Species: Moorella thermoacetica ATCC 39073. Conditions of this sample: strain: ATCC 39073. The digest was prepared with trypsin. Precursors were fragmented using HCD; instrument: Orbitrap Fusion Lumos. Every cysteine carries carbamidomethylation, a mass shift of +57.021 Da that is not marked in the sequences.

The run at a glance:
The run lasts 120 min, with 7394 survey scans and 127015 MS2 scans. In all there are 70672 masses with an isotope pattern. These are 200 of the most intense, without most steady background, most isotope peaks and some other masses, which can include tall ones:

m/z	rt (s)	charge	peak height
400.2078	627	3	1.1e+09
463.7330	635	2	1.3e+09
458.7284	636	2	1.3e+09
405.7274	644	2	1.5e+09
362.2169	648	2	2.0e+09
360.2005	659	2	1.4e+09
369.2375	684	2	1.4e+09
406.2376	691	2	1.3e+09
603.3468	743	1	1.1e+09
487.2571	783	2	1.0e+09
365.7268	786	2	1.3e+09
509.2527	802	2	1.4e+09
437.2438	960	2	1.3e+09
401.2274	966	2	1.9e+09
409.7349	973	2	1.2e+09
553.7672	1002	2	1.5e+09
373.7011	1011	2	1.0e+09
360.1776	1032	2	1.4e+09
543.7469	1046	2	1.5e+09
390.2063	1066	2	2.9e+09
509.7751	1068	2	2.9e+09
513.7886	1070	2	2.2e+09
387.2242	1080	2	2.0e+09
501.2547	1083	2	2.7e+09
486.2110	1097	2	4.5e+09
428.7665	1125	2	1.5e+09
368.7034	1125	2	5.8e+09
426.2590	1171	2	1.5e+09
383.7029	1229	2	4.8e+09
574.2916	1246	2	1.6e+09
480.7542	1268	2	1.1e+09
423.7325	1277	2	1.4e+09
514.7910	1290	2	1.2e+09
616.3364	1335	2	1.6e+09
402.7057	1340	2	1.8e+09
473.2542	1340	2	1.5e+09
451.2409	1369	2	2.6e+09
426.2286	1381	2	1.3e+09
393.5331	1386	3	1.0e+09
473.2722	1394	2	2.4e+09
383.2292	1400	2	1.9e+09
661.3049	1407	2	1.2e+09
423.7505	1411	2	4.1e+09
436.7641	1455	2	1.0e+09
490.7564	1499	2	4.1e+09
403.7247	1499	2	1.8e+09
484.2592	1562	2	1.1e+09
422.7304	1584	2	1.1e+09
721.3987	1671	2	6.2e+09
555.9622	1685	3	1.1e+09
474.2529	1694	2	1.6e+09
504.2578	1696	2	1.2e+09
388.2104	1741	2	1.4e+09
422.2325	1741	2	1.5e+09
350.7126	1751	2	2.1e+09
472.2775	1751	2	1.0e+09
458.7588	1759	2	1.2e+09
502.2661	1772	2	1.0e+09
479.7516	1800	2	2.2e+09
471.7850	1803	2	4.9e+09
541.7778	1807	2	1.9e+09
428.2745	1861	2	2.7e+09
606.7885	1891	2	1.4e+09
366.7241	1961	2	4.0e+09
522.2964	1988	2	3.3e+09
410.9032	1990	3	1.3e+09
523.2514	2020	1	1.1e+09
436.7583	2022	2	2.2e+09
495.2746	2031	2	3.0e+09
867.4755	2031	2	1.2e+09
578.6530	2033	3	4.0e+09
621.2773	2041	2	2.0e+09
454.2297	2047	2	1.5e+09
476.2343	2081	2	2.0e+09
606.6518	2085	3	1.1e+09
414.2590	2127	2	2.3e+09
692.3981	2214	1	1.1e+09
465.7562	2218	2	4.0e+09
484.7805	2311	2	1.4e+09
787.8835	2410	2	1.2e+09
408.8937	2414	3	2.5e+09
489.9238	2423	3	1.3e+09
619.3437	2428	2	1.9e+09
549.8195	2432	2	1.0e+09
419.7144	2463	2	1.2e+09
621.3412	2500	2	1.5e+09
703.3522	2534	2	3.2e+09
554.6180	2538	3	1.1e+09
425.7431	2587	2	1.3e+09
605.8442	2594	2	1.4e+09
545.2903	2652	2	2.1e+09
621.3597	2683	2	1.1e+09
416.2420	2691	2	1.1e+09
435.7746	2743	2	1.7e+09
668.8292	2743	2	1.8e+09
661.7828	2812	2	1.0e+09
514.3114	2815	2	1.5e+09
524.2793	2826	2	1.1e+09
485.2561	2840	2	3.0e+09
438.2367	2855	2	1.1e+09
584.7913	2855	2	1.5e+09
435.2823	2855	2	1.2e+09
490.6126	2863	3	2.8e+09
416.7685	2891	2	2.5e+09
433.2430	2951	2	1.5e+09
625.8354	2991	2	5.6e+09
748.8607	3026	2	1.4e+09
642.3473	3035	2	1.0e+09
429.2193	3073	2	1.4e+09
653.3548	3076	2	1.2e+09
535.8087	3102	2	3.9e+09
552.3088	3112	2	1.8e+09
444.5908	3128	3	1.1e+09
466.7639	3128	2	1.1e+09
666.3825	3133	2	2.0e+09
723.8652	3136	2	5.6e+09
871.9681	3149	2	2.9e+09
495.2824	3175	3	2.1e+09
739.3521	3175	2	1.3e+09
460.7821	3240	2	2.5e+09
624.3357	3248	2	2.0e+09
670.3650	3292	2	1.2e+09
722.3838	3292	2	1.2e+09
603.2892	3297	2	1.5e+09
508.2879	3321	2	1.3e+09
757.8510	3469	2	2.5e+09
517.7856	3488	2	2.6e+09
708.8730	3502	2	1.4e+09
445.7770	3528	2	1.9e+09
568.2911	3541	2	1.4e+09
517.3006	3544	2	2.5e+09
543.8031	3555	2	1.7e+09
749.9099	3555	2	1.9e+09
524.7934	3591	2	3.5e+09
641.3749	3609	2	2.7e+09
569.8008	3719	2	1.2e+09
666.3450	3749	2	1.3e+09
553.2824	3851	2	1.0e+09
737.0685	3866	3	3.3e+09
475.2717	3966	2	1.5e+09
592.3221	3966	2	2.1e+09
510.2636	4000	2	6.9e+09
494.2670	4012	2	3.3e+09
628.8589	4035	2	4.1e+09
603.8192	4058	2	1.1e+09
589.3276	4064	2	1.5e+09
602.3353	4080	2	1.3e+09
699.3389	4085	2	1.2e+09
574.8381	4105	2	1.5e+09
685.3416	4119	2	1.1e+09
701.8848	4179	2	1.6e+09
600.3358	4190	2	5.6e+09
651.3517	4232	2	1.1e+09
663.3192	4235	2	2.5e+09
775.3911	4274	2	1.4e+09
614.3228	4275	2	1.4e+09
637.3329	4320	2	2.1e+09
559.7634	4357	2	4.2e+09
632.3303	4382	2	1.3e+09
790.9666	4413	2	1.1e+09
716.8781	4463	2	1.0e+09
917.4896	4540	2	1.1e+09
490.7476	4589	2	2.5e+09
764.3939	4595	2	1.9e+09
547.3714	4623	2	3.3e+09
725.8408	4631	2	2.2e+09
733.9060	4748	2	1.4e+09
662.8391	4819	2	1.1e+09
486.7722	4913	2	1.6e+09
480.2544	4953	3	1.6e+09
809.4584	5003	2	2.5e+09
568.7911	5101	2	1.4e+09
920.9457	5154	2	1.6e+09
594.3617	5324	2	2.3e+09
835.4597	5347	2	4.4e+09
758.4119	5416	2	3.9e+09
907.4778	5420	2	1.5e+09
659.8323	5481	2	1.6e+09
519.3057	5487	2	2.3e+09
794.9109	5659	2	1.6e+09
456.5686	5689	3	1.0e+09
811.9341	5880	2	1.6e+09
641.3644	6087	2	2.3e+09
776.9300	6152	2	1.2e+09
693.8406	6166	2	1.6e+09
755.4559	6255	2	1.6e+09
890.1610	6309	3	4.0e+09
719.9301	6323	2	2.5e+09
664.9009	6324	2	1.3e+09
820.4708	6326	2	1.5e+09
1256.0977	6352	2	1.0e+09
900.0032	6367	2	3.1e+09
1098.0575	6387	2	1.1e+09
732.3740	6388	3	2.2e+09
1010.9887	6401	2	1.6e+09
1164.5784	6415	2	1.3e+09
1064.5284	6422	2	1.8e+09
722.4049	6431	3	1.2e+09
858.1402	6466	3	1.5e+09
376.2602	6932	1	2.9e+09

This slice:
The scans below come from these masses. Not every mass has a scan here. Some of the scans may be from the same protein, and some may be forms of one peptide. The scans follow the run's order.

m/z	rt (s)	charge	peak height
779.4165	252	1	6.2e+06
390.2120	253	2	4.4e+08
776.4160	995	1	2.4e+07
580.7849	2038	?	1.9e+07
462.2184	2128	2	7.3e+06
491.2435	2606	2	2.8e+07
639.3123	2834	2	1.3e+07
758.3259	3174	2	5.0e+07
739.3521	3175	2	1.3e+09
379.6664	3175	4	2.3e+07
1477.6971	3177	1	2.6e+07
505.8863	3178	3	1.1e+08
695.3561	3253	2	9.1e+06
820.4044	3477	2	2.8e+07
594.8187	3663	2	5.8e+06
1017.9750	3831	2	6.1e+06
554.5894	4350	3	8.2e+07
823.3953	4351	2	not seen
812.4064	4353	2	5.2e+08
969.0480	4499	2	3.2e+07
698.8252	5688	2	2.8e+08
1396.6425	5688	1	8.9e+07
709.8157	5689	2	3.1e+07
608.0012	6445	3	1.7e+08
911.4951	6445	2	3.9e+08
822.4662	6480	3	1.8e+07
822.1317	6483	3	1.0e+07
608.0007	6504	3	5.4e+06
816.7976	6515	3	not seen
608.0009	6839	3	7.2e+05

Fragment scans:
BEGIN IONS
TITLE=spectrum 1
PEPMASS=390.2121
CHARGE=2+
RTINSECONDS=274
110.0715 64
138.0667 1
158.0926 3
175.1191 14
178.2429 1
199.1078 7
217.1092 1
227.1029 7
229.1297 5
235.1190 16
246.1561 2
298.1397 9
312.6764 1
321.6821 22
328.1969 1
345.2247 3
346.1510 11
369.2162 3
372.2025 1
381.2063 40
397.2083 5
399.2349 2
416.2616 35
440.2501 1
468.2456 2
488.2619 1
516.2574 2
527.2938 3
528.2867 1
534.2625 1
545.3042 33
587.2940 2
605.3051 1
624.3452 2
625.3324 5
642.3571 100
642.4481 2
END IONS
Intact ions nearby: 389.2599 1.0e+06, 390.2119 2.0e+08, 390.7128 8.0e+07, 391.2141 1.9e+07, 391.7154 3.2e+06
Candidates:
1. HPEAVAR - firm, 99%
From: Corrinoid/iron-sulfur protein small subunit (acsD, Q07341)
Annotated peaks:
110.0715  Imm-H
158.0926  y1-NH3
175.1191  y1
199.1078  PE-CO internal
217.1092  b2-H2O
227.1029  PE internal
229.1297  y2-NH3
235.1190  b2
246.1561  y2
298.1397  PEA internal
312.6764  y6-H2O++
321.6821  y6++
328.1969  y3-NH3
345.2247  y3
346.1510  b3-H2O
381.2063  prec-H2O++
397.2083  PEAV internal
399.2349  y4-NH3
416.2616  y4
468.2456  PEAVA internal
516.2574  b5-H2O
527.2938  y5-H2O
534.2625  b5
545.3042  y5
587.2940  b6-H2O
605.3051  b6
624.3452  y6-H2O
625.3324  y6-NH3
642.3571  y6

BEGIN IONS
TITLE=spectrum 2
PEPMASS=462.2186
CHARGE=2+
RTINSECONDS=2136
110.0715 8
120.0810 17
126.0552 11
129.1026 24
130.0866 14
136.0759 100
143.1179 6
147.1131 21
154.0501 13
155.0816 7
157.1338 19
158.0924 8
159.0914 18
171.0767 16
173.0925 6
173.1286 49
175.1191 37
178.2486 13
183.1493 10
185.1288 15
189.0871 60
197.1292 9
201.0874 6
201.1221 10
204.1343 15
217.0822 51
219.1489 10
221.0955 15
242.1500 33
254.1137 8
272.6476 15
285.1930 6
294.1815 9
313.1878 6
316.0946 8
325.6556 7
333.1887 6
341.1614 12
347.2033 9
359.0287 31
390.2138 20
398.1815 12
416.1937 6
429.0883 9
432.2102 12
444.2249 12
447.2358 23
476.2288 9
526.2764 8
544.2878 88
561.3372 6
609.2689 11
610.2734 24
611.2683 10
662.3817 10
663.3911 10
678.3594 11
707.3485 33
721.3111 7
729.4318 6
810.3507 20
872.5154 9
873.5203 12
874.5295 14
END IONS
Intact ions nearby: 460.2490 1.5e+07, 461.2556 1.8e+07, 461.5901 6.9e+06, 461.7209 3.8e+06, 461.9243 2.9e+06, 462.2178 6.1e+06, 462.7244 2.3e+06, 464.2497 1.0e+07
Candidates:
1. SEYPGWGK - firm, 99%
From: Corrinoid/iron-sulfur protein small subunit (acsD, Q07341)
Annotated peaks:
129.1026  y1-H2O
130.0866  y1-NH3
136.0759  Imm-Y
147.1131  y1
155.0816  PG internal
159.0914  Imm-W
189.0871  a2
204.1343  y2
217.0822  b2
272.6476  y5++
341.1614  PGW internal
390.2138  y3
398.1815  PGWG internal
447.2358  y4
544.2878  y5
707.3485  y6

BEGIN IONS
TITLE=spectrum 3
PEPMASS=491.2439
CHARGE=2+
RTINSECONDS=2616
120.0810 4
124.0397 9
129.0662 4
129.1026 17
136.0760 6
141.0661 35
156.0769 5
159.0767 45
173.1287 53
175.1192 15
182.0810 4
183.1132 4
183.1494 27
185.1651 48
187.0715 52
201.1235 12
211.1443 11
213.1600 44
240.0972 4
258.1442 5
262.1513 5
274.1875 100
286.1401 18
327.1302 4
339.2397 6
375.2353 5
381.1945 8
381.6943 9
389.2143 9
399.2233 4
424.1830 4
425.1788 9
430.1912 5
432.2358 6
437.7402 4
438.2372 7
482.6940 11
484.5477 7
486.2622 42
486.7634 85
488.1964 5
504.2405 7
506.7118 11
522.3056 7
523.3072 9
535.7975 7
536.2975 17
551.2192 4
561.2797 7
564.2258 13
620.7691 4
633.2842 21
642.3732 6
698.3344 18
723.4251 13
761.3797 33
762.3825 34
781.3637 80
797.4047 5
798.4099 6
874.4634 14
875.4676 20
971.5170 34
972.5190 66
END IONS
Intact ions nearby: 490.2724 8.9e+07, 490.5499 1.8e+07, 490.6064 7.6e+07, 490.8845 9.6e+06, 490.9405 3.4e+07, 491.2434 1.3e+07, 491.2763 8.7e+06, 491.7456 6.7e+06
Candidates:
1. TVGYEAWR - tentative, 60%
From: Corrinoid/iron-sulfur protein small subunit (acsD, Q07341), if the peptide is right
Annotated peaks:
136.0760  Imm-Y
173.1287  a2
175.1192  y1
183.1132  b2-H2O
201.1235  b2
258.1442  b3
432.2358  y3
561.2797  y4
781.3637  y6

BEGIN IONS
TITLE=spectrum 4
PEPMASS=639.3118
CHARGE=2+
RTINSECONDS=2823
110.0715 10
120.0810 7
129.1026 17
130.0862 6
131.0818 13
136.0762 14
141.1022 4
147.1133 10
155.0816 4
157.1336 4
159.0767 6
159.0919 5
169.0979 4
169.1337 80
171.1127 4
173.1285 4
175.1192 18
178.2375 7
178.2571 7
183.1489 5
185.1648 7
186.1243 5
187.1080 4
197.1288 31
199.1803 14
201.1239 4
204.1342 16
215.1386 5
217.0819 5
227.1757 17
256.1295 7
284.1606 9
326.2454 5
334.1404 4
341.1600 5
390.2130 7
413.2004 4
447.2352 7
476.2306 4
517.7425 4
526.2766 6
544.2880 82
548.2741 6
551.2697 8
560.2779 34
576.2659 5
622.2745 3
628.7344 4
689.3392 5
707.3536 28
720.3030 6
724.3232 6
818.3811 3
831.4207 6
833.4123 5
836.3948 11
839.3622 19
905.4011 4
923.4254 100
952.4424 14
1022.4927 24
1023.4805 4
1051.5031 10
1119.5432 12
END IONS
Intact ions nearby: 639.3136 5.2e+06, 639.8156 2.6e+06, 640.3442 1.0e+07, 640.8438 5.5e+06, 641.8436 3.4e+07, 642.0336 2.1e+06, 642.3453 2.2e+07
Against scan 2, the neutral mass is about 354.19 Da heavier. The peaks in common include that scan's y1, y2, y3, y4, y5 and y6.
Candidates:
1. SAPVSEYPGWGK - firm, 99%
From: Corrinoid/iron-sulfur protein small subunit (acsD, Q07341)
Annotated peaks:
129.1026  y1-H2O
130.0862  y1-NH3
131.0818  a2
136.0762  Imm-Y
141.1022  AP-CO internal
147.1133  y1
155.0816  PG internal
159.0767  b2
159.0919  Imm-W
169.0979  AP internal
169.1337  PV-CO internal
186.1243  y2-H2O
187.1080  y2-NH3
197.1288  PV internal
204.1342  y2
217.0819  SE internal
256.1295  b3
284.1606  PVS internal
341.1600  PGW internal
390.2130  y3
413.2004  PVSE internal
447.2352  y4
544.2880  y5
551.2697  y10-H2O++
560.2779  y10++
576.2659  PVSEY internal
707.3536  y6
818.3811  y7-H2O
836.3948  y7
923.4254  y8
1022.4927  y9
1119.5432  y10

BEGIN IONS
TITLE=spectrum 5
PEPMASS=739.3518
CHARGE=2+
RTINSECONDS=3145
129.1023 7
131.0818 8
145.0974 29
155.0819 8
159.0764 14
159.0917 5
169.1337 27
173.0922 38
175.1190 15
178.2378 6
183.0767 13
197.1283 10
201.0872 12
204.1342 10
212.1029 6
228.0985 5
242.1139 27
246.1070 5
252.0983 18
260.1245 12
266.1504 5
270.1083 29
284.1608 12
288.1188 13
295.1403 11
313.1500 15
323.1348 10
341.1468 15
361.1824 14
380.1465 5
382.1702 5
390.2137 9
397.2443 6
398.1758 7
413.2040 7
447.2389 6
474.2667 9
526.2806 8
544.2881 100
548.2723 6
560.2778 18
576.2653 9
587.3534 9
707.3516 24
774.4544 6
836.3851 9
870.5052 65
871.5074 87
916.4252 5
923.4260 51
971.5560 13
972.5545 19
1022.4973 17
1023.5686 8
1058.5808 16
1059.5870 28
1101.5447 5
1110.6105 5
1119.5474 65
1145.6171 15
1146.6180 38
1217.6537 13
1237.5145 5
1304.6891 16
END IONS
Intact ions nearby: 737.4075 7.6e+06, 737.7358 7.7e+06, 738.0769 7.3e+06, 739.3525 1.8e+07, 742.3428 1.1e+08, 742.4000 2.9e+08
Against scan 4, this peptide measures about 200.08 Da heavier. The peaks in common include scan 4's y3, y4, y5, y6, y8, y9, y10 and y10++.
Candidates:
1. EASAPVSEYPGWGK - firm, 99%
From: Corrinoid/iron-sulfur protein small subunit (acsD, Q07341)
Annotated peaks:
129.1023  y1-H2O
131.0818  AS-CO internal
155.0819  PG internal
159.0764  AS internal
159.0917  Imm-W
169.1337  PV-CO internal
173.0922  a2
183.0767  b2-H2O
197.1283  PV internal
201.0872  b2
204.1342  y2
260.1245  a3
266.1504  PVS-H2O internal
270.1083  b3-H2O
284.1608  PVS internal
288.1188  b3
341.1468  b4-H2O
380.1465  SEY internal
390.2137  y3
413.2040  PVSE internal
447.2389  y4
544.2881  y5
560.2778  y10++
576.2653  PVSEY internal
707.3516  y6
923.4260  y8
1022.4973  y9
1101.5447  y10-H2O
1119.5474  y10

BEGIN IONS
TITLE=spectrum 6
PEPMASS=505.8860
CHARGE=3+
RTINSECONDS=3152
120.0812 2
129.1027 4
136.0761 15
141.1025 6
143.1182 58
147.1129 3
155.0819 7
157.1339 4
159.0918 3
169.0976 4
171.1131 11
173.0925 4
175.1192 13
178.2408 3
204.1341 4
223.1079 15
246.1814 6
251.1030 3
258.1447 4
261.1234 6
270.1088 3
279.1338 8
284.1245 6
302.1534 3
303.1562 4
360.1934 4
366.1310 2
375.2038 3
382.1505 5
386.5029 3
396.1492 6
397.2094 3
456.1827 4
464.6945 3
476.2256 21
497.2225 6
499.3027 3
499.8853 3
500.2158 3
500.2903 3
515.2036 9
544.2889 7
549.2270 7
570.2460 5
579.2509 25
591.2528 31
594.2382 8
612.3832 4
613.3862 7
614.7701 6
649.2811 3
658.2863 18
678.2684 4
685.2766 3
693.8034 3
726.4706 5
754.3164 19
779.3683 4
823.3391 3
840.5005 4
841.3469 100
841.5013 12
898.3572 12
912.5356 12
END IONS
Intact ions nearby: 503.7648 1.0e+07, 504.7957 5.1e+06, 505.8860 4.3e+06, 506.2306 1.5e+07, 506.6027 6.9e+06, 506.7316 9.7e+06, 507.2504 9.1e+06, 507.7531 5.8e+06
Compared with scan 5, this peptide measures about 37.95 Da heavier. Recurring here: scan 5's y2 and y5. Moved by the same mass, divided by the ion's charge: scan 5's y10++ to 579.2509.
Candidates:
1. EASAPVSEYPGWGK with a calcium ion in place of two protons (+37.947 Da); the site is not settled - good, 90%
From: Corrinoid/iron-sulfur protein small subunit (acsD, Q07341)
Annotated peaks:
129.1027  y1-H2O
136.0761  Imm-Y
147.1129  y1
159.0918  Imm-W
173.0925  a2
204.1341  y2
270.1088  b3-H2O
499.8853  prec-H2O+++
500.2158  prec-NH3+++
544.2889  y5
570.2460  y10-H2O++
579.2509  y10++
614.7701  y11++
649.2811  y12-H2O++
658.2863  y12++
693.8034  y13++

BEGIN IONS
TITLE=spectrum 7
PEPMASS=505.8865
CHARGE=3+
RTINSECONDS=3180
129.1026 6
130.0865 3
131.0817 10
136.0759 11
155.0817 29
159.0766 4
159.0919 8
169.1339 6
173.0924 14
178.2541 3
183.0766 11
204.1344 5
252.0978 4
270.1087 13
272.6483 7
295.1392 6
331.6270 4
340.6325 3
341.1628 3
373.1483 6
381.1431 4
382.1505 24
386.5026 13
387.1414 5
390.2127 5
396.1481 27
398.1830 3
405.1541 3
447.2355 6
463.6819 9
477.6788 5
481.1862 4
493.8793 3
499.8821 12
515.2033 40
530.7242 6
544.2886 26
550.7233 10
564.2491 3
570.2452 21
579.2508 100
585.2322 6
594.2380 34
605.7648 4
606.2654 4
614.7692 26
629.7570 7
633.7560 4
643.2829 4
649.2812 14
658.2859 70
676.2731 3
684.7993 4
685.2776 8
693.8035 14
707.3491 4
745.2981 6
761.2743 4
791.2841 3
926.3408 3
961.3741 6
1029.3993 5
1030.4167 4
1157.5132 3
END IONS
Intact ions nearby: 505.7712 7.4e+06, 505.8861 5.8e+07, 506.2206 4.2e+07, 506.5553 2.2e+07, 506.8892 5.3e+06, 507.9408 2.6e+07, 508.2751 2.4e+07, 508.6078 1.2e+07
Same precursor as scan 6 and at about the same time. Shared peaks include scan 6's y2, y5, y10++, y11++, y12++ and y13++.
Candidates:
1. EASAPVSEYPGWGK, carrying a calcium ion in place of two protons (+37.947 Da) at an undetermined site - good, 90%
From: Corrinoid/iron-sulfur protein small subunit (acsD, Q07341)
Annotated peaks:
129.1026  y1-H2O
130.0865  y1-NH3
131.0817  AS-CO internal
136.0759  Imm-Y
155.0817  PG internal
159.0766  AS internal
159.0919  Imm-W
173.0924  a2
183.0766  b2-H2O
204.1344  y2
270.1087  b3-H2O
272.6483  y5++
341.1628  PGW internal
390.2127  y3
398.1830  PGWG internal
447.2355  y4
481.1862  y8++
499.8821  prec-H2O+++
530.7242  y9++
544.2886  y5
570.2452  y10-H2O++
579.2508  y10++
605.7648  y11-H2O++
606.2654  y11-H2O++ isotope
614.7692  y11++
649.2812  y12-H2O++
658.2859  y12++
684.7993  y13-H2O++
693.8035  y13++
707.3491  y6
791.2841  b8-H2O
961.3741  y8

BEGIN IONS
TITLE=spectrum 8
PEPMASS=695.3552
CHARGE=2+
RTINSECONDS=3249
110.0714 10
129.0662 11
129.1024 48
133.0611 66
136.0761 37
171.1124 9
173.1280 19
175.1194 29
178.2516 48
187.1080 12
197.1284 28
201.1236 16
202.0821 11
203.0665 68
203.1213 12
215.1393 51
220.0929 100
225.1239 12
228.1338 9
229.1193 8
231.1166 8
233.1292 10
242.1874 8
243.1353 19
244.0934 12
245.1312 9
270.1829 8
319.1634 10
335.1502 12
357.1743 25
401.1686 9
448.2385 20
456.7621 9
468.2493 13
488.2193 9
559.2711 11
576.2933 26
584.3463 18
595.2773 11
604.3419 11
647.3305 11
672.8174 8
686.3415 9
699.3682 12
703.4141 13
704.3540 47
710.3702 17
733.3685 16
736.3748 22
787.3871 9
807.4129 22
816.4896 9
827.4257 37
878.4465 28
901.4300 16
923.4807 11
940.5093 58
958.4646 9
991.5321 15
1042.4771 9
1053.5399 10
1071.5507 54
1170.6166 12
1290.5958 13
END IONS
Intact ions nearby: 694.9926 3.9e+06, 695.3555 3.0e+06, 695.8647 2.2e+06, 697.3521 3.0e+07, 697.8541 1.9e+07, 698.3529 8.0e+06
Candidates:
1. VKENIDQLMVSN - firm, 98%
From: Corrinoid/iron-sulfur protein small subunit (acsD, Q07341)
Annotated peaks:
133.0611  y1
202.0821  y2-H2O
203.0665  y2-NH3
220.0929  y2
319.1634  y3
357.1743  ENI internal
488.2193  DQLM internal
584.3463  b5
699.3682  b6
827.4257  b7
923.4807  b8-NH3
940.5093  b8
1053.5399  b9-H2O
1071.5507  b9
1170.6166  b10

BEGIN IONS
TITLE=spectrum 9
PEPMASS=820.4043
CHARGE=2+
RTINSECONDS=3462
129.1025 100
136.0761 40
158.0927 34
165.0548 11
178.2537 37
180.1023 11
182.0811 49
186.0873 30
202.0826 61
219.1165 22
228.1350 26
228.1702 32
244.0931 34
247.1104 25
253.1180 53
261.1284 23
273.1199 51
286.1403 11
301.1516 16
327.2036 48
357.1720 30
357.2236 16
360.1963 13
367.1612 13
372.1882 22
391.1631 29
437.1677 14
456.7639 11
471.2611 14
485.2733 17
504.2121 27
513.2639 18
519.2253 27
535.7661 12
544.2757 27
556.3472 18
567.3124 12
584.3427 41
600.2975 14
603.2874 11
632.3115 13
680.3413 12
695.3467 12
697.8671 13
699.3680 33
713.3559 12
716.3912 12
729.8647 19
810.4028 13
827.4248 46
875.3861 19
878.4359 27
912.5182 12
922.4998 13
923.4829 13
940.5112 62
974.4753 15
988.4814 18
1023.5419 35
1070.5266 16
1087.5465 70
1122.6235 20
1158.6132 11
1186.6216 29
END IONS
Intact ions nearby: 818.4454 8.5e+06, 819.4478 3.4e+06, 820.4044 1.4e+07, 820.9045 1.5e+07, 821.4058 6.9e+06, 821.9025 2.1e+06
Relative to scan 8, this peptide measures about 250.10 Da heavier. Recurring here: that scan's b5, b6, b7 and b8.
Candidates:
1. VKENIDQLM[Oxidation]VSNAY - firm, 98%
From: Corrinoid/iron-sulfur protein small subunit (acsD, Q07341)
Annotated peaks:
136.0761  Imm-Y
182.0811  y1
228.1702  b2
253.1180  y2
273.1199  SNA internal
301.1516  VSN internal
360.1963  LM[Oxidation]V internal
367.1612  y3
372.1882  KEN internal
437.1677  y4-NH3
471.2611  b4
485.2733  KENI internal
504.2121  DQLM[Oxidation] internal
535.7661  b9-NH3++
544.2757  b9++
556.3472  a5
567.3124  b5-NH3
584.3427  b5
699.3680  b6
729.8647  b13++
810.4028  b7-NH3
827.4248  b7
912.5182  a8
922.4998  b8-H2O
923.4829  b8-NH3
940.5112  b8
1023.5419  b9-CH4SO
1070.5266  b9-NH3
1087.5465  b9
1158.6132  a10
1186.6216  b10

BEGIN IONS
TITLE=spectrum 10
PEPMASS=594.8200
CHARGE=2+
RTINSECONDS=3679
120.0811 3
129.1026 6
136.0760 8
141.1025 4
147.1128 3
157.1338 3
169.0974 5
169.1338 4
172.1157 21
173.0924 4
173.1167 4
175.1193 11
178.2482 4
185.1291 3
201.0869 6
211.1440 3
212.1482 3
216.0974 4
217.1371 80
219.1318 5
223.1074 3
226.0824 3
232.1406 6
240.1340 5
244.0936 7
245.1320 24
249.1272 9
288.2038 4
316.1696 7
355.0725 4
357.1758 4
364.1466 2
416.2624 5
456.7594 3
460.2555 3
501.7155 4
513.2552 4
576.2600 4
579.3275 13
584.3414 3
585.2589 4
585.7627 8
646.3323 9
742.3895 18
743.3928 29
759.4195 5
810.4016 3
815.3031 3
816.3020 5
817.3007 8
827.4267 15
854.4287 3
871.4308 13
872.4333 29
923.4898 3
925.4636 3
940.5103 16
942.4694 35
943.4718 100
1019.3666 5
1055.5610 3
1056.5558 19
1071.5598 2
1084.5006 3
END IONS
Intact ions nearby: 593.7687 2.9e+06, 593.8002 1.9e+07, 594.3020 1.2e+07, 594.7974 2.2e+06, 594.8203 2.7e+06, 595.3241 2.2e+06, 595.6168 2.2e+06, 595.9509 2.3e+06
Compared with scan 8, this peptide measures about 201.07 Da lighter. Recurring here: scan 8's b5, b7, b8 and b9.
Candidates:
1. VKENIDQLMV - fair, 65%
From: Corrinoid/iron-sulfur protein small subunit (acsD, Q07341), if the peptide is right
Annotated peaks:
211.1440  b2-NH3
249.1272  y2
357.1758  ENI internal
584.3414  b5
810.4016  b7-NH3
827.4267  b7
923.4898  b8-NH3
940.5103  b8
1071.5598  b9

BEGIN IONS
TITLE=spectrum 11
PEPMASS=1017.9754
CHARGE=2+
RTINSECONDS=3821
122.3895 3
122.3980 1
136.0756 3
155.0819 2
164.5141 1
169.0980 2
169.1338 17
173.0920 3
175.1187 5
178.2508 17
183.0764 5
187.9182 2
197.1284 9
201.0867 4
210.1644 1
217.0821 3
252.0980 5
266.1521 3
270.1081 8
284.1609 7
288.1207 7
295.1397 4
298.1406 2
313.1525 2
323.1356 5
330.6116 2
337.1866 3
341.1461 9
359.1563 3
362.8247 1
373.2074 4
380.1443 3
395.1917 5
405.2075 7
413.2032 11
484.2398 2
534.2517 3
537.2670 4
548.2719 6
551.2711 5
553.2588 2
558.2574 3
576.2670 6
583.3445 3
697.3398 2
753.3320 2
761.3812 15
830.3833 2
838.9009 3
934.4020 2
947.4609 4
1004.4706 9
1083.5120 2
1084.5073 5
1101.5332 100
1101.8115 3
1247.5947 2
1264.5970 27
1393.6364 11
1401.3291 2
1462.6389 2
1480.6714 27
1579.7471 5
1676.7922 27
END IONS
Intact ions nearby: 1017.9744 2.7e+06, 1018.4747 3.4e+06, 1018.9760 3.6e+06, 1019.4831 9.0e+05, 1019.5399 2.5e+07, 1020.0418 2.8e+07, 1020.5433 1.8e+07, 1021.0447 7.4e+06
Compared with scan 5, the neutral mass is about 557.25 Da heavier. Shared peaks include scan 5's b2 and b3. Moved by the same mass: scan 5's y2 to 761.3812 (y6 here), y3 to 947.4609 (y7 here), y4 to 1004.4706 (y8 here), y5 to 1101.5332 (y9 here), y6 to 1264.5970 (y10 here).
Candidates:
1. EASAPVSEYPGWGK[Acetyl]ETER - good, 90%
From: Corrinoid/iron-sulfur protein small subunit (acsD, Q07341)
Annotated peaks:
136.0756  Imm-Y
155.0819  PG internal
169.0980  AP internal
169.1338  PV-CO internal
173.0920  a2
175.1187  y1
183.0764  b2-H2O
197.1284  PV internal
201.0867  b2
217.0821  SE internal
266.1521  PVS-H2O internal
270.1081  b3-H2O
284.1609  PVS internal
288.1207  b3
341.1461  b4-H2O
359.1563  b4
380.1443  SEY internal
405.2075  y3
413.2032  PVSE internal
534.2517  y4
537.2670  b6-H2O
551.2711  y9++
576.2670  PVSEY internal
753.3320  b8-H2O
761.3812  y6
830.3833  y14-NH3++
838.9009  y14++
947.4609  y7
1004.4706  y8
1083.5120  y9-H2O
1084.5073  y9-NH3
1101.5332  y9
1264.5970  y10
1393.6364  y11
1480.6714  y12
1579.7471  y13
1676.7922  y14

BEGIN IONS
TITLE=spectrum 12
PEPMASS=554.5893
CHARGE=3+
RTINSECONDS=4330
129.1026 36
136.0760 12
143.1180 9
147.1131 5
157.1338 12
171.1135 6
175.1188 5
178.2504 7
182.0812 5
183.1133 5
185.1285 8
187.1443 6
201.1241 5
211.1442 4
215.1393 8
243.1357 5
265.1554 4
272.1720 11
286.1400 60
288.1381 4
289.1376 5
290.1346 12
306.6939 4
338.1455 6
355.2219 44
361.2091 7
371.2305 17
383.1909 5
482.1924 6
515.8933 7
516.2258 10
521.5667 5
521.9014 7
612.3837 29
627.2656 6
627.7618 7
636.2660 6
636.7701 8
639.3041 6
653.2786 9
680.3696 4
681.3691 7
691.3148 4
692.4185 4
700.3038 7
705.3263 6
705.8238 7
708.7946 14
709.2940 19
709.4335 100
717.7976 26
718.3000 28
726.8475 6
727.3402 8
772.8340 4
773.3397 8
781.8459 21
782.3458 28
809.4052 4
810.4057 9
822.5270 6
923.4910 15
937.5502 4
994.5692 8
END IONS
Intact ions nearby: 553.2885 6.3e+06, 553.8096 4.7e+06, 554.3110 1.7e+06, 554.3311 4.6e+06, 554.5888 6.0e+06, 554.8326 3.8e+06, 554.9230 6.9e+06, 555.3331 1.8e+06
Candidates:
1. VKENIDQLMVSNAY with a calcium ion in place of two protons (+37.947 Da); the site is not settled - speculative, 25%
From: Corrinoid/iron-sulfur protein small subunit (acsD, Q07341), if the peptide is right
Annotated peaks:
136.0760  Imm-Y
182.0812  y1
211.1442  b2-NH3
521.5667  y13+++
521.9014  y13+++ isotope
639.3041  b11-H2O++
705.3263  b12++
705.8238  b12++ isotope
772.8340  y13-H2O++
773.3397  y13-NH3++
781.8459  y13++
782.3458  y13++ isotope

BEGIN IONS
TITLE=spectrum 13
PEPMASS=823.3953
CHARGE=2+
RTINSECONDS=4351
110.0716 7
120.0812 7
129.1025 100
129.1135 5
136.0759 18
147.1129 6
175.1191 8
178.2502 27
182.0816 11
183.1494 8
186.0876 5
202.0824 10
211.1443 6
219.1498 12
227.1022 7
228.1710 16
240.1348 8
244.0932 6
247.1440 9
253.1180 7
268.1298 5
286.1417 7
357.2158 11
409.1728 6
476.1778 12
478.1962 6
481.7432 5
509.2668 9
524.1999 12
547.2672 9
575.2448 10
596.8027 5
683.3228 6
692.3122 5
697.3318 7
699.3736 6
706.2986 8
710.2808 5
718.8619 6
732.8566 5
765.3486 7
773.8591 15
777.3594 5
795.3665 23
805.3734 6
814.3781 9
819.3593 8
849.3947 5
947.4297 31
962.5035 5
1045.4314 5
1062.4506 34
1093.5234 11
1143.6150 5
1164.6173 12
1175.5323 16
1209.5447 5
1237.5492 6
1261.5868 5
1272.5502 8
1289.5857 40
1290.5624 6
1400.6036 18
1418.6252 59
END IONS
Candidates: unassigned

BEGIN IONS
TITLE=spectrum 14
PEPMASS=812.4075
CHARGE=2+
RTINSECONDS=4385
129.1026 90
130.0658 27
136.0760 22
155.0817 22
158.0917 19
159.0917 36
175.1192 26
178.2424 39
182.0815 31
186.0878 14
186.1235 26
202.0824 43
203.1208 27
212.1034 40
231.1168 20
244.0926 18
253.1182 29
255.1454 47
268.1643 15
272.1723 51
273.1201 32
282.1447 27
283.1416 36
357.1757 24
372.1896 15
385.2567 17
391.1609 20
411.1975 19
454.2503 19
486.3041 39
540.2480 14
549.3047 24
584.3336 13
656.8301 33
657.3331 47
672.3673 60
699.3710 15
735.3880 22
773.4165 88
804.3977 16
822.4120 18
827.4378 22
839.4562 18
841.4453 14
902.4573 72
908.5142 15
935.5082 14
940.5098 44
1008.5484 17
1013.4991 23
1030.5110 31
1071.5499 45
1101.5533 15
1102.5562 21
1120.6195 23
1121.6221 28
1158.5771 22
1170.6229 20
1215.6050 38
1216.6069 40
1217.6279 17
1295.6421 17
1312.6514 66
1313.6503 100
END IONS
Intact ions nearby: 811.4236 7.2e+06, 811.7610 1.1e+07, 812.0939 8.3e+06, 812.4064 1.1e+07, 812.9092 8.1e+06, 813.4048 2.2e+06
Compared with scan 9, the neutral mass is about 15.99 Da lighter. The peaks in common include scan 9's b5, b6, b7, b8, y1 and y2. Shifted by that mass: that scan's b9 to 1071.5499, b10 to 1170.6229.
Candidates:
1. VKENIDQLMVSNAY - good, 90%
From: Corrinoid/iron-sulfur protein small subunit (acsD, Q07341)
Annotated peaks:
136.0760  Imm-Y
182.0815  y1
253.1182  y2
584.3336  b5
699.3710  b6
827.4378  b7
940.5098  b8
1071.5499  b9
1170.6229  b10
Looks chimeric with: GKPPSPGLWSLPGGAQETGETLPR (3+), giving y1 175.1192, b2 186.1235, y2 272.1723, y3 385.2567, y4 486.3041, y6 672.3673, y7 773.4165, y8 902.4573, y9 1030.5110, y10 1101.5533, b11 1120.6195, y11 1158.5771, y12 1215.6050, y13 1312.6514

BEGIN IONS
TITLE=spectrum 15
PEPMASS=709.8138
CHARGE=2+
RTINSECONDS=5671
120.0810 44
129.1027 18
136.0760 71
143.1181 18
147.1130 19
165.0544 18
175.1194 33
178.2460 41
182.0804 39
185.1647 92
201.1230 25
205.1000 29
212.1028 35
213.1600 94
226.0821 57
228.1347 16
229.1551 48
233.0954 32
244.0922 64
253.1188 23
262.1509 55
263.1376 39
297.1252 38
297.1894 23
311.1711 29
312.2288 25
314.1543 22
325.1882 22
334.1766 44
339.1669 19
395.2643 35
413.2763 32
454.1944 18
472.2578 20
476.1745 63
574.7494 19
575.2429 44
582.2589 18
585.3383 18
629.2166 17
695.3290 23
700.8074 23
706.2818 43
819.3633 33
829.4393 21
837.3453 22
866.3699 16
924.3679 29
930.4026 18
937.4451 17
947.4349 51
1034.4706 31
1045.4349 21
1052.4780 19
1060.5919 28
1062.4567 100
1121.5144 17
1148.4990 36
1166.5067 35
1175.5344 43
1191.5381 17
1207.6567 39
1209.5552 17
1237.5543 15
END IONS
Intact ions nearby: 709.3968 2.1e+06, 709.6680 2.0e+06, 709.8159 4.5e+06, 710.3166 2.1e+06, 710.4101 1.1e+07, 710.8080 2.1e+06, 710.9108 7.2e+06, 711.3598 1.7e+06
Candidates: no reliable match

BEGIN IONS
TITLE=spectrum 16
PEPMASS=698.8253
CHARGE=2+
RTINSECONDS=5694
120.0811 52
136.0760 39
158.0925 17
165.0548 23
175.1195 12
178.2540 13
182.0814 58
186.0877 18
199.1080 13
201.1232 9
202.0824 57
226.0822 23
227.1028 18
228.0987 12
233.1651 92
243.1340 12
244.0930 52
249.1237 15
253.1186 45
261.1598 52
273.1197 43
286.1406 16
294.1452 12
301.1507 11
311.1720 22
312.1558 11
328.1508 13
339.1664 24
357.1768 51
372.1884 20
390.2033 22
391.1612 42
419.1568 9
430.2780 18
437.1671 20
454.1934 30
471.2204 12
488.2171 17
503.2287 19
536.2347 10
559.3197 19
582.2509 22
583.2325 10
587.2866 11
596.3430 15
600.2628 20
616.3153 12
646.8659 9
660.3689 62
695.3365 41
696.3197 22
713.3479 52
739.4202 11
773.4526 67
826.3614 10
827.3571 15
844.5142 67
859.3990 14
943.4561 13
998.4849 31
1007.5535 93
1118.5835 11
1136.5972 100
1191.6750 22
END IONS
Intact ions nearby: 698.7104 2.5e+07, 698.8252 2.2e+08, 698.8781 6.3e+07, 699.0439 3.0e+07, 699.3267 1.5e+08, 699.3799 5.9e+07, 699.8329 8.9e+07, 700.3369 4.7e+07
Compared with scan 14, this peptide measures about 227.16 Da lighter. The peaks in common include that scan's y1 and y2. Moved by the same mass: that scan's b5 to 357.1768 (b3 here), b7 to 600.2628 (b5 here), b8 to 713.3479 (b6 here), b10 to 943.4561 (b8 here).
Candidates:
1. ENIDQLMVSNAY - firm, 99%
From: Corrinoid/iron-sulfur protein small subunit (acsD, Q07341)
Annotated peaks:
136.0760  Imm-Y
182.0814  y1
226.0822  b2-H2O
244.0930  b2
253.1186  y2
273.1197  SNA internal
301.1507  VSN internal
339.1664  b3-H2O
357.1768  b3
372.1884  VSNA internal
437.1671  y4-NH3
454.1934  y4
471.2204  NIDQ internal
488.2171  DQLM internal
536.2347  y5-NH3
582.2509  b5-H2O
583.2325  b5-NH3
600.2628  b5
695.3365  b6-H2O
696.3197  b6-NH3
713.3479  b6
827.3571  b7-NH3
943.4561  b8
Looks chimeric with: FLEYALTELAAR (2+), giving y1 175.1195, b2 261.1598, b3 390.2033, y4 430.2780, y5 559.3197, y6 660.3689, y7 773.4526, y9 1007.5535, y10 1136.5972

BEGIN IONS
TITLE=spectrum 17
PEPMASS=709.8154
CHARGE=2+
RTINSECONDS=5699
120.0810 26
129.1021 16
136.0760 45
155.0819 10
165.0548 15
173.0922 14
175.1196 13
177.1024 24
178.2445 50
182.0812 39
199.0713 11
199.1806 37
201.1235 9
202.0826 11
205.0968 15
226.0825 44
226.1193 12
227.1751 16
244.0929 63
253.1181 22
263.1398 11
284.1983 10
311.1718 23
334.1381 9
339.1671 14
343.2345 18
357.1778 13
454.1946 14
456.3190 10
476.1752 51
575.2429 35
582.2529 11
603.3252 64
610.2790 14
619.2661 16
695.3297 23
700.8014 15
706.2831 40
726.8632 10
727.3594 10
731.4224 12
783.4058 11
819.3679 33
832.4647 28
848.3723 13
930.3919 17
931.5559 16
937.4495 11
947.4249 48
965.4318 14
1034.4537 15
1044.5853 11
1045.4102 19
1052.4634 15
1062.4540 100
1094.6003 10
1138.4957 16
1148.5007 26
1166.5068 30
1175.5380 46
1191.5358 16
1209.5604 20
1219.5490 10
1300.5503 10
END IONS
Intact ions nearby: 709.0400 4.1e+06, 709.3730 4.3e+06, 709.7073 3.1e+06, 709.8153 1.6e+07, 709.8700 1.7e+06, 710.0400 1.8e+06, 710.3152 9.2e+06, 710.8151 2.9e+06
Candidates: no confident match

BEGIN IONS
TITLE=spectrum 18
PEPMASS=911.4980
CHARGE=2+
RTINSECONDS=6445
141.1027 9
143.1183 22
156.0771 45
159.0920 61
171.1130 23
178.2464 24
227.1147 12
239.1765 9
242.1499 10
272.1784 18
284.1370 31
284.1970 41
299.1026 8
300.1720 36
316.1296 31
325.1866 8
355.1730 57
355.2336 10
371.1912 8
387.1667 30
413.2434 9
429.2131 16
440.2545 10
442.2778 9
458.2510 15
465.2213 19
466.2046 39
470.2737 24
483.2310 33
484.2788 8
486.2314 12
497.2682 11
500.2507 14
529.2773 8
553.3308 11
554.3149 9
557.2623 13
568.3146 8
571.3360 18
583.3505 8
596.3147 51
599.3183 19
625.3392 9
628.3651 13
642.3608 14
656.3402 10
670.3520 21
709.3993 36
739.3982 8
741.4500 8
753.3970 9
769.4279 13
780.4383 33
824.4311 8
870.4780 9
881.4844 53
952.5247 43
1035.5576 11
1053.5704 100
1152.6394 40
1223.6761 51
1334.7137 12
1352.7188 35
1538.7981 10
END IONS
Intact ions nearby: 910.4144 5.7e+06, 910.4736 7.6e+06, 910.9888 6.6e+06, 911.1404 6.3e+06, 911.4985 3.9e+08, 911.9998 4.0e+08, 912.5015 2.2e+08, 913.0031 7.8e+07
Candidates:
1. GILWEAVTATALLQAGAH - firm, 99%
From: Corrinoid/iron-sulfur protein small subunit (acsD, Q07341)
Annotated peaks:
143.1183  a2
156.0771  y1
159.0920  Imm-W
171.1130  b2
227.1147  y2
242.1499  LQ internal
272.1784  LW-CO internal
284.1370  y3
284.1970  b3
300.1720  LW internal
316.1296  WE internal
355.1730  y4
355.2336  LLQ internal
387.1667  WEA internal
429.2131  LWE internal
466.2046  y5-NH3
470.2737  b4
483.2310  y5
500.2507  LWEA internal
568.3146  y12-NH3++
596.3147  y6
599.3183  b5
642.3608  a6
670.3520  b6
709.3993  y7
769.4279  b7
780.4383  y8
870.4780  b8
881.4844  y9
952.5247  y10
1035.5576  y11-H2O
1053.5704  y11
1152.6394  y12
1223.6761  y13
1334.7137  y14-H2O
1352.7188  y14
1538.7981  y15

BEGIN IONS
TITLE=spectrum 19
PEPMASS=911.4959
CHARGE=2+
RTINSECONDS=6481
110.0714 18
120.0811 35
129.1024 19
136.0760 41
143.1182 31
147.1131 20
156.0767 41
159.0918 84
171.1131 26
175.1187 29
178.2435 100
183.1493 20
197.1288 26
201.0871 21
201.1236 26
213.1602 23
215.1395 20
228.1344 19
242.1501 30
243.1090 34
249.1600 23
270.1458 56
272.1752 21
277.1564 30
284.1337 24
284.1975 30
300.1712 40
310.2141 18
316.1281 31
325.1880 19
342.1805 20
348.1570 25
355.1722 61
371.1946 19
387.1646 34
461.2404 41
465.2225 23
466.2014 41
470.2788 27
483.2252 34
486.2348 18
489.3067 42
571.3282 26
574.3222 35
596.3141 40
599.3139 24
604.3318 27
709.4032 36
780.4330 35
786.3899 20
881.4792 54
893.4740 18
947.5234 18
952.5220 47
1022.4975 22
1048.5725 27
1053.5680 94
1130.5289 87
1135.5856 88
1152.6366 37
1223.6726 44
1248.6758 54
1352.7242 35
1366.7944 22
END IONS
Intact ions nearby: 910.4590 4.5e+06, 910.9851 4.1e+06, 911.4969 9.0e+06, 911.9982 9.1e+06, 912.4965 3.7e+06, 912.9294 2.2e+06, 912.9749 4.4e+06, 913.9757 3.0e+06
Same precursor as scan 18. Recurring here: that scan's y7, y8, y9, y10, y11, y12, y13 and y14.
Candidates:
1. GILWEAVTATALLQAGAH - firm, 99%
From: Corrinoid/iron-sulfur protein small subunit (acsD, Q07341)
Annotated peaks:
110.0714  Imm-H
143.1182  a2
156.0767  y1
159.0918  Imm-W
171.1131  b2
284.1337  y3
284.1975  b3
355.1722  y4
387.1646  WEA internal
466.2014  y5-NH3
470.2788  b4
483.2252  y5
486.2348  WEAV internal
596.3141  y6
599.3139  b5
709.4032  y7
780.4330  y8
881.4792  y9
952.5220  y10
1053.5680  y11
1152.6366  y12
1223.6726  y13
1352.7242  y14

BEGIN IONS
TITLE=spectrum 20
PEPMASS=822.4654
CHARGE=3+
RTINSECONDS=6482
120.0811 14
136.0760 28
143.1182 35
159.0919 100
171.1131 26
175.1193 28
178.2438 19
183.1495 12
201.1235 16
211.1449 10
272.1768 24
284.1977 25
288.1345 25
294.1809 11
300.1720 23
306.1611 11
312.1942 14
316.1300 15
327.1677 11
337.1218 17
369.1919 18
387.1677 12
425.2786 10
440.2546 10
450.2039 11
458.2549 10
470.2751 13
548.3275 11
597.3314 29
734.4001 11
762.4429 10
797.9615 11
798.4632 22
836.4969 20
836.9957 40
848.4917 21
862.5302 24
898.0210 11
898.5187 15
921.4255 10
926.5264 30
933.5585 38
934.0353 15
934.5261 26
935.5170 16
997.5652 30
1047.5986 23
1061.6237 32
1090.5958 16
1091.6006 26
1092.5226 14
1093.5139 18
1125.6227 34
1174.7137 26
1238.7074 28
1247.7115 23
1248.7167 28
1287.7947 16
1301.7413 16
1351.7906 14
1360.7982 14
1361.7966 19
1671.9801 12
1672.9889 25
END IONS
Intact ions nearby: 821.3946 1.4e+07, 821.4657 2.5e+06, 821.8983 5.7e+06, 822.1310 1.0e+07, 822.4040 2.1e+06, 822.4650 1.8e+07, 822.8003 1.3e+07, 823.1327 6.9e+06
Candidates:
1. GILWEAVTATALLQAGAHILLM[Oxidation]R with an M+1 precursor - firm, 99%
From: Corrinoid/iron-sulfur protein small subunit (acsD, Q07341)
Annotated peaks:
143.1182  a2
159.0919  Imm-W
171.1131  b2
175.1193  y1
284.1977  b3
387.1677  WEA internal
470.2751  b4
548.3275  y4
762.4429  y14++
797.9615  y15++
798.4632  y6
848.4917  y16++
862.5302  y8-CH4SO
898.0210  y17++
898.5187  y17++ isotope
926.5264  y8
997.5652  y9
1061.6237  y10-CH4SO
1125.6227  y10
1174.7137  y11-CH4SO
1238.7074  y11
1287.7947  y12-CH4SO
1351.7906  y12

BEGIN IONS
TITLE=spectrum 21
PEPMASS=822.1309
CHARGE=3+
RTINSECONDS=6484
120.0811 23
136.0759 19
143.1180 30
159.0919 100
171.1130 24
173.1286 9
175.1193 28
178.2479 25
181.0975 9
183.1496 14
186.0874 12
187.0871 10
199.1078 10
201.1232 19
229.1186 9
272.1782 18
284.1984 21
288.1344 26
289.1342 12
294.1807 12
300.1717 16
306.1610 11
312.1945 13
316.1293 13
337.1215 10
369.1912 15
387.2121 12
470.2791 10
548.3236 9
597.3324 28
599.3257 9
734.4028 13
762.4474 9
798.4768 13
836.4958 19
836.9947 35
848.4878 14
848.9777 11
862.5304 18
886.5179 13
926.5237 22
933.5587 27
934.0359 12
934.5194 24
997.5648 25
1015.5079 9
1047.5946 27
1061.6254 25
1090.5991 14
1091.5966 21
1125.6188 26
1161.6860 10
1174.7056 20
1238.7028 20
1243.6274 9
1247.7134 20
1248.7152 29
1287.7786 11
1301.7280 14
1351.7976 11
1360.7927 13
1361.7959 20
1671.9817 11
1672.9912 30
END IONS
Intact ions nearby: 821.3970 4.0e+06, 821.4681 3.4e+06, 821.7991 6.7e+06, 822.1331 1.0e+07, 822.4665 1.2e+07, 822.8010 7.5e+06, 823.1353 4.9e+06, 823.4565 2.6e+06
Compared with scan 18, the neutral mass is about 642.39 Da heavier. Recurring here: scan 18's b2, b3, b4 and b5. Moved by the same mass: scan 18's y1 to 798.4768 (y6 here), y3 to 926.5237 (y8 here), y4 to 997.5648 (y9 here), y5 to 1125.6188 (y10 here), y6 to 1238.7028 (y11 here).
Candidates:
1. GILWEAVTATALLQAGAHILLM[Oxidation]R - firm, 98%
From: Corrinoid/iron-sulfur protein small subunit (acsD, Q07341)
Annotated peaks:
143.1180  a2
159.0919  Imm-W
171.1130  b2
175.1193  y1
284.1984  b3
470.2791  b4
548.3236  y4
599.3257  b5
762.4474  y14++
798.4768  y6
848.4878  y16++
862.5304  y8-CH4SO
926.5237  y8
997.5648  y9
1061.6254  y10-CH4SO
1125.6188  y10
1174.7056  y11-CH4SO
1238.7028  y11
1351.7976  y12

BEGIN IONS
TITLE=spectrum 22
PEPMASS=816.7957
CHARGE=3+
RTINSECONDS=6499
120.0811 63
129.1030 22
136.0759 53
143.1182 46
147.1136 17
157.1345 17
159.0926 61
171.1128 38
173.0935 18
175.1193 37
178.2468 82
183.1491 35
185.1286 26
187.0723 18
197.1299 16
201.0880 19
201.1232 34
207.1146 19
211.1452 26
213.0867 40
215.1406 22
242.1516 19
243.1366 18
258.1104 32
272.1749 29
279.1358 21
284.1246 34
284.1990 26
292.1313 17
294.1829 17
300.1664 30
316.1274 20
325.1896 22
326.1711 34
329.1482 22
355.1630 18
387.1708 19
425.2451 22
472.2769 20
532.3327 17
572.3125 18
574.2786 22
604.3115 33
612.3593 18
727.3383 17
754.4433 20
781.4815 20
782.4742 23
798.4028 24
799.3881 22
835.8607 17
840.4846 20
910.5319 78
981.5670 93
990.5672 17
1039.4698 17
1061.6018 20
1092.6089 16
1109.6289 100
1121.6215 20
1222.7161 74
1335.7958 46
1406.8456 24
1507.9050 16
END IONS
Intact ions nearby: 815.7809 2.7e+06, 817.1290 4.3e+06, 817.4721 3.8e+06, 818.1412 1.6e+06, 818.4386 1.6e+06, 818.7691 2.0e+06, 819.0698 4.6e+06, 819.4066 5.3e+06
Against scan 21, this peptide measures about 16.01 Da lighter. Shared peaks include that scan's b2, b3 and y1. Moved by the same mass: that scan's y6 to 782.4742, y8 to 910.5319, y9 to 981.5670, y10 to 1109.6289, y11 to 1222.7161.
Candidates:
1. GILWEAVTATALLQAGAHILLMR - firm, 99%
From: Corrinoid/iron-sulfur protein small subunit (acsD, Q07341)
Annotated peaks:
143.1182  a2
159.0926  Imm-W
171.1128  b2
175.1193  y1
284.1990  b3
387.1708  WEA internal
532.3327  y4
754.4433  y14++
782.4742  y6
840.4846  y16++
910.5319  y8
981.5670  y9
1092.6089  y10-NH3
1109.6289  y10
1222.7161  y11
1335.7958  y12
1406.8456  y13
1507.9050  y14

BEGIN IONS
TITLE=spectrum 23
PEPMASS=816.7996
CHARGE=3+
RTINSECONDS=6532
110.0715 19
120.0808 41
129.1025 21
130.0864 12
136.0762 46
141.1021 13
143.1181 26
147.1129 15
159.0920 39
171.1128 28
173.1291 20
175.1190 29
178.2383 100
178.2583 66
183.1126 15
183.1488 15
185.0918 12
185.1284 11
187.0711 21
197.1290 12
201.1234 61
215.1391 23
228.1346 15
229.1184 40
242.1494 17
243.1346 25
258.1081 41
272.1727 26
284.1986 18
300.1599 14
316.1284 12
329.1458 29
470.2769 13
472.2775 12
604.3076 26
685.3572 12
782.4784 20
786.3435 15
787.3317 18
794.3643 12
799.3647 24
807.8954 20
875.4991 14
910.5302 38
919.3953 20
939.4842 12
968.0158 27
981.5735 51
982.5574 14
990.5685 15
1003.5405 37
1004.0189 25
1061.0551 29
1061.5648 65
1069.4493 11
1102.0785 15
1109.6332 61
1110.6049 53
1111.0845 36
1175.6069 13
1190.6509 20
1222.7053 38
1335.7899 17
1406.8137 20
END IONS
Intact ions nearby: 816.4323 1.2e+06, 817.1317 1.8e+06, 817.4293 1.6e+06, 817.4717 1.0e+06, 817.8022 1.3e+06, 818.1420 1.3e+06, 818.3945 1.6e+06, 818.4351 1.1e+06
The same precursor as scan 22. Shared peaks include that scan's b3, y1, y6, y8, y9, y10, y11 and y12.
Candidates:
1. GILWEAVTATALLQAGAHILLMR - firm, 99%
From: Corrinoid/iron-sulfur protein small subunit (acsD, Q07341)
Annotated peaks:
110.0715  Imm-H
143.1181  a2
159.0920  Imm-W
171.1128  b2
175.1190  y1
284.1986  b3
470.2769  b4
782.4784  y6
910.5302  y8
981.5735  y9
1109.6332  y10
1222.7053  y11
1335.7899  y12
1406.8137  y13

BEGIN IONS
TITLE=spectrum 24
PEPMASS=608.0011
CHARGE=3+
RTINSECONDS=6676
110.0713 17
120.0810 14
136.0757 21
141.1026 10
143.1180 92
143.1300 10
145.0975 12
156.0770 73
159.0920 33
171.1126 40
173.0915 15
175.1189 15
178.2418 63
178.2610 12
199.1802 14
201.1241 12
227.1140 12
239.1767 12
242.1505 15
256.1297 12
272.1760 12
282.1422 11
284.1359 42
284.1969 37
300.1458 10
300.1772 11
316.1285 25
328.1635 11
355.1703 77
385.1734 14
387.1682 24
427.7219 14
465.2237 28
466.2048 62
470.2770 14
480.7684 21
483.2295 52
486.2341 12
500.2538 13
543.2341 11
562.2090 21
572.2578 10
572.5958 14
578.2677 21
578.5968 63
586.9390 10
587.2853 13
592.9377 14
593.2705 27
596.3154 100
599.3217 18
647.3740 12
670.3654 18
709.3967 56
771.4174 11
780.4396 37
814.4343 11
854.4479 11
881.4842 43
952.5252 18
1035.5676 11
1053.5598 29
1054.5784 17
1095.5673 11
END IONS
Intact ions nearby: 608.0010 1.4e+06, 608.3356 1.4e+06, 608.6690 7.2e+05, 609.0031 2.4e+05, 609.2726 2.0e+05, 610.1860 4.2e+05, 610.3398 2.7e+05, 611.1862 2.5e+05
The same neutral mass as scan 18, in a different charge state, but 4 min later. Recurring here: that scan's y4, y5, y6, y7, y8, y9, y10 and y11.
Candidates:
1. GILWEAVTATALLQAGAH - firm, 99%
From: Corrinoid/iron-sulfur protein small subunit (acsD, Q07341)
Annotated peaks:
110.0713  Imm-H
143.1180  a2
145.0975  TA-CO internal
156.0770  y1
159.0920  Imm-W
171.1126  b2
173.0915  TA internal
201.1241  VT internal
227.1140  y2
242.1505  LQ internal
284.1359  y3
284.1969  b3
316.1285  WE internal
328.1635  QAGA internal
355.1703  y4
387.1682  WEA internal
466.2048  y5-NH3
470.2770  b4
483.2295  y5
486.2341  WEAV internal
500.2538  LWEA internal
596.3154  y6
599.3217  b5
670.3654  b6
709.3967  y7
780.4396  y8
881.4842  y9
952.5252  y10
1035.5676  y11-H2O
1053.5598  y11
1095.5673  b11-H2O

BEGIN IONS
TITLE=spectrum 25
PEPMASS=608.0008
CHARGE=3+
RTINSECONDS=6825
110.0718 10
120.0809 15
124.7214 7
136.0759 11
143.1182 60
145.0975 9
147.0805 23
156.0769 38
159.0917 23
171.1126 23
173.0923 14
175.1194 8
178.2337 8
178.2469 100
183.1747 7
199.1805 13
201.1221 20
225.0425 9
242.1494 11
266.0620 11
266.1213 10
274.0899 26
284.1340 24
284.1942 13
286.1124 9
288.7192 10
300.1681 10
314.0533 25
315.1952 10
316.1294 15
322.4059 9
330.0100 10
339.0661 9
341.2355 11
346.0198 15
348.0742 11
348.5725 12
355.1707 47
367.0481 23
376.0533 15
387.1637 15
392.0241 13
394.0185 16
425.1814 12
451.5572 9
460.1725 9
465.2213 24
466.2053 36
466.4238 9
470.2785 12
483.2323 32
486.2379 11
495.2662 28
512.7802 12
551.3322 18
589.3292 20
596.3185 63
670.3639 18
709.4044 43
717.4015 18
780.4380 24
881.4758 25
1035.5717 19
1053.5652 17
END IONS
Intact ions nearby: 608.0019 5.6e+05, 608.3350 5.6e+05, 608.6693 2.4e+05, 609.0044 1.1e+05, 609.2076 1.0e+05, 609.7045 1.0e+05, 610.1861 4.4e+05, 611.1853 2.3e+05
Same neutral mass as scan 18, at another charge, but 6 min later. The peaks in common include that scan's y3, y4, y5, y6, y7, y8, y9 and y11.
Candidates:
1. GILWEAVTATALLQAGAH - firm, 99%
From: Corrinoid/iron-sulfur protein small subunit (acsD, Q07341)
Annotated peaks:
110.0718  Imm-H
143.1182  a2
145.0975  TA-CO internal
156.0769  y1
159.0917  Imm-W
171.1126  b2
173.0923  TA internal
201.1221  VT internal
242.1494  LQ internal
284.1340  y3
284.1942  b3
300.1681  LW internal
316.1294  WE internal
355.1707  y4
387.1637  WEA internal
466.2053  y5-NH3
470.2785  b4
483.2323  y5
486.2379  WEAV internal
596.3185  y6
670.3639  b6
709.4044  y7
780.4380  y8
881.4758  y9
1035.5717  y11-H2O
1053.5652  y11

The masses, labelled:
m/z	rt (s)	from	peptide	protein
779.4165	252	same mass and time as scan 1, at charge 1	HPEAVAR	acsD
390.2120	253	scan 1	HPEAVAR	acsD
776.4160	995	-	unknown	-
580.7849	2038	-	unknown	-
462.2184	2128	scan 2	SEYPGWGK	acsD
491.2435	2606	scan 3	TVGYEAWR (uncertain)	acsD, if the peptide is right
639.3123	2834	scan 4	SAPVSEYPGWGK	acsD
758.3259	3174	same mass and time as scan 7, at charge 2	EASAPVSEYPGWGK with a calcium ion in place of two protons (+37.947 Da) (unlocalised)	acsD
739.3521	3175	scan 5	EASAPVSEYPGWGK	acsD
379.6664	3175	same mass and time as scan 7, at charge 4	EASAPVSEYPGWGK + a calcium ion in place of two protons (+37.947 Da) (site open)	acsD
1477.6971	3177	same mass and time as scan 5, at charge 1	EASAPVSEYPGWGK	acsD
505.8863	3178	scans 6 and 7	EASAPVSEYPGWGK plus a calcium ion in place of two protons (+37.947 Da), site not determined	acsD
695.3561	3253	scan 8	VKENIDQLMVSN	acsD
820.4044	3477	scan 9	VKENIDQLM[Oxidation]VSNAY	acsD
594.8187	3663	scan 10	VKENIDQLMV (uncertain)	acsD, if the peptide is right
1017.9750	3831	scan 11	EASAPVSEYPGWGK[Acetyl]ETER	acsD
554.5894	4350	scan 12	VKENIDQLMVSNAY and a calcium ion in place of two protons (+37.947 Da), position not fixed by the fragments (only a guess)	acsD, if the peptide is right
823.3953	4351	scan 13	unknown	-
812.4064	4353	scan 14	VKENIDQLMVSNAY	acsD
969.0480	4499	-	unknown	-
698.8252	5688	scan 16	ENIDQLMVSNAY	acsD
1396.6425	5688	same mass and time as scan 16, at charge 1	ENIDQLMVSNAY	acsD
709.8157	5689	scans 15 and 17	unknown	-
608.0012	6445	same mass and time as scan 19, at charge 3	GILWEAVTATALLQAGAH	acsD
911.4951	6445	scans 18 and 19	GILWEAVTATALLQAGAH	acsD
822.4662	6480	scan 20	GILWEAVTATALLQAGAHILLM[Oxidation]R with an M+1 precursor	acsD
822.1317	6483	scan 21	GILWEAVTATALLQAGAHILLM[Oxidation]R	acsD
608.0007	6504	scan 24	GILWEAVTATALLQAGAH	acsD
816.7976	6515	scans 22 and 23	GILWEAVTATALLQAGAHILLMR	acsD
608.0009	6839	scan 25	GILWEAVTATALLQAGAH	acsD

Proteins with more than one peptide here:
- Scans 1, 2, 4, 5, 6, 7, 8, 9, 11, 14, 16, 18, 19, 20, 21, 22, 23, 24 and 25: 10 peptides of Corrinoid/iron-sulfur protein small subunit (acsD, Q07341). These scans cover residues 262-323 of its 323 residues. Scans 3, 10 and 12 may belong here too.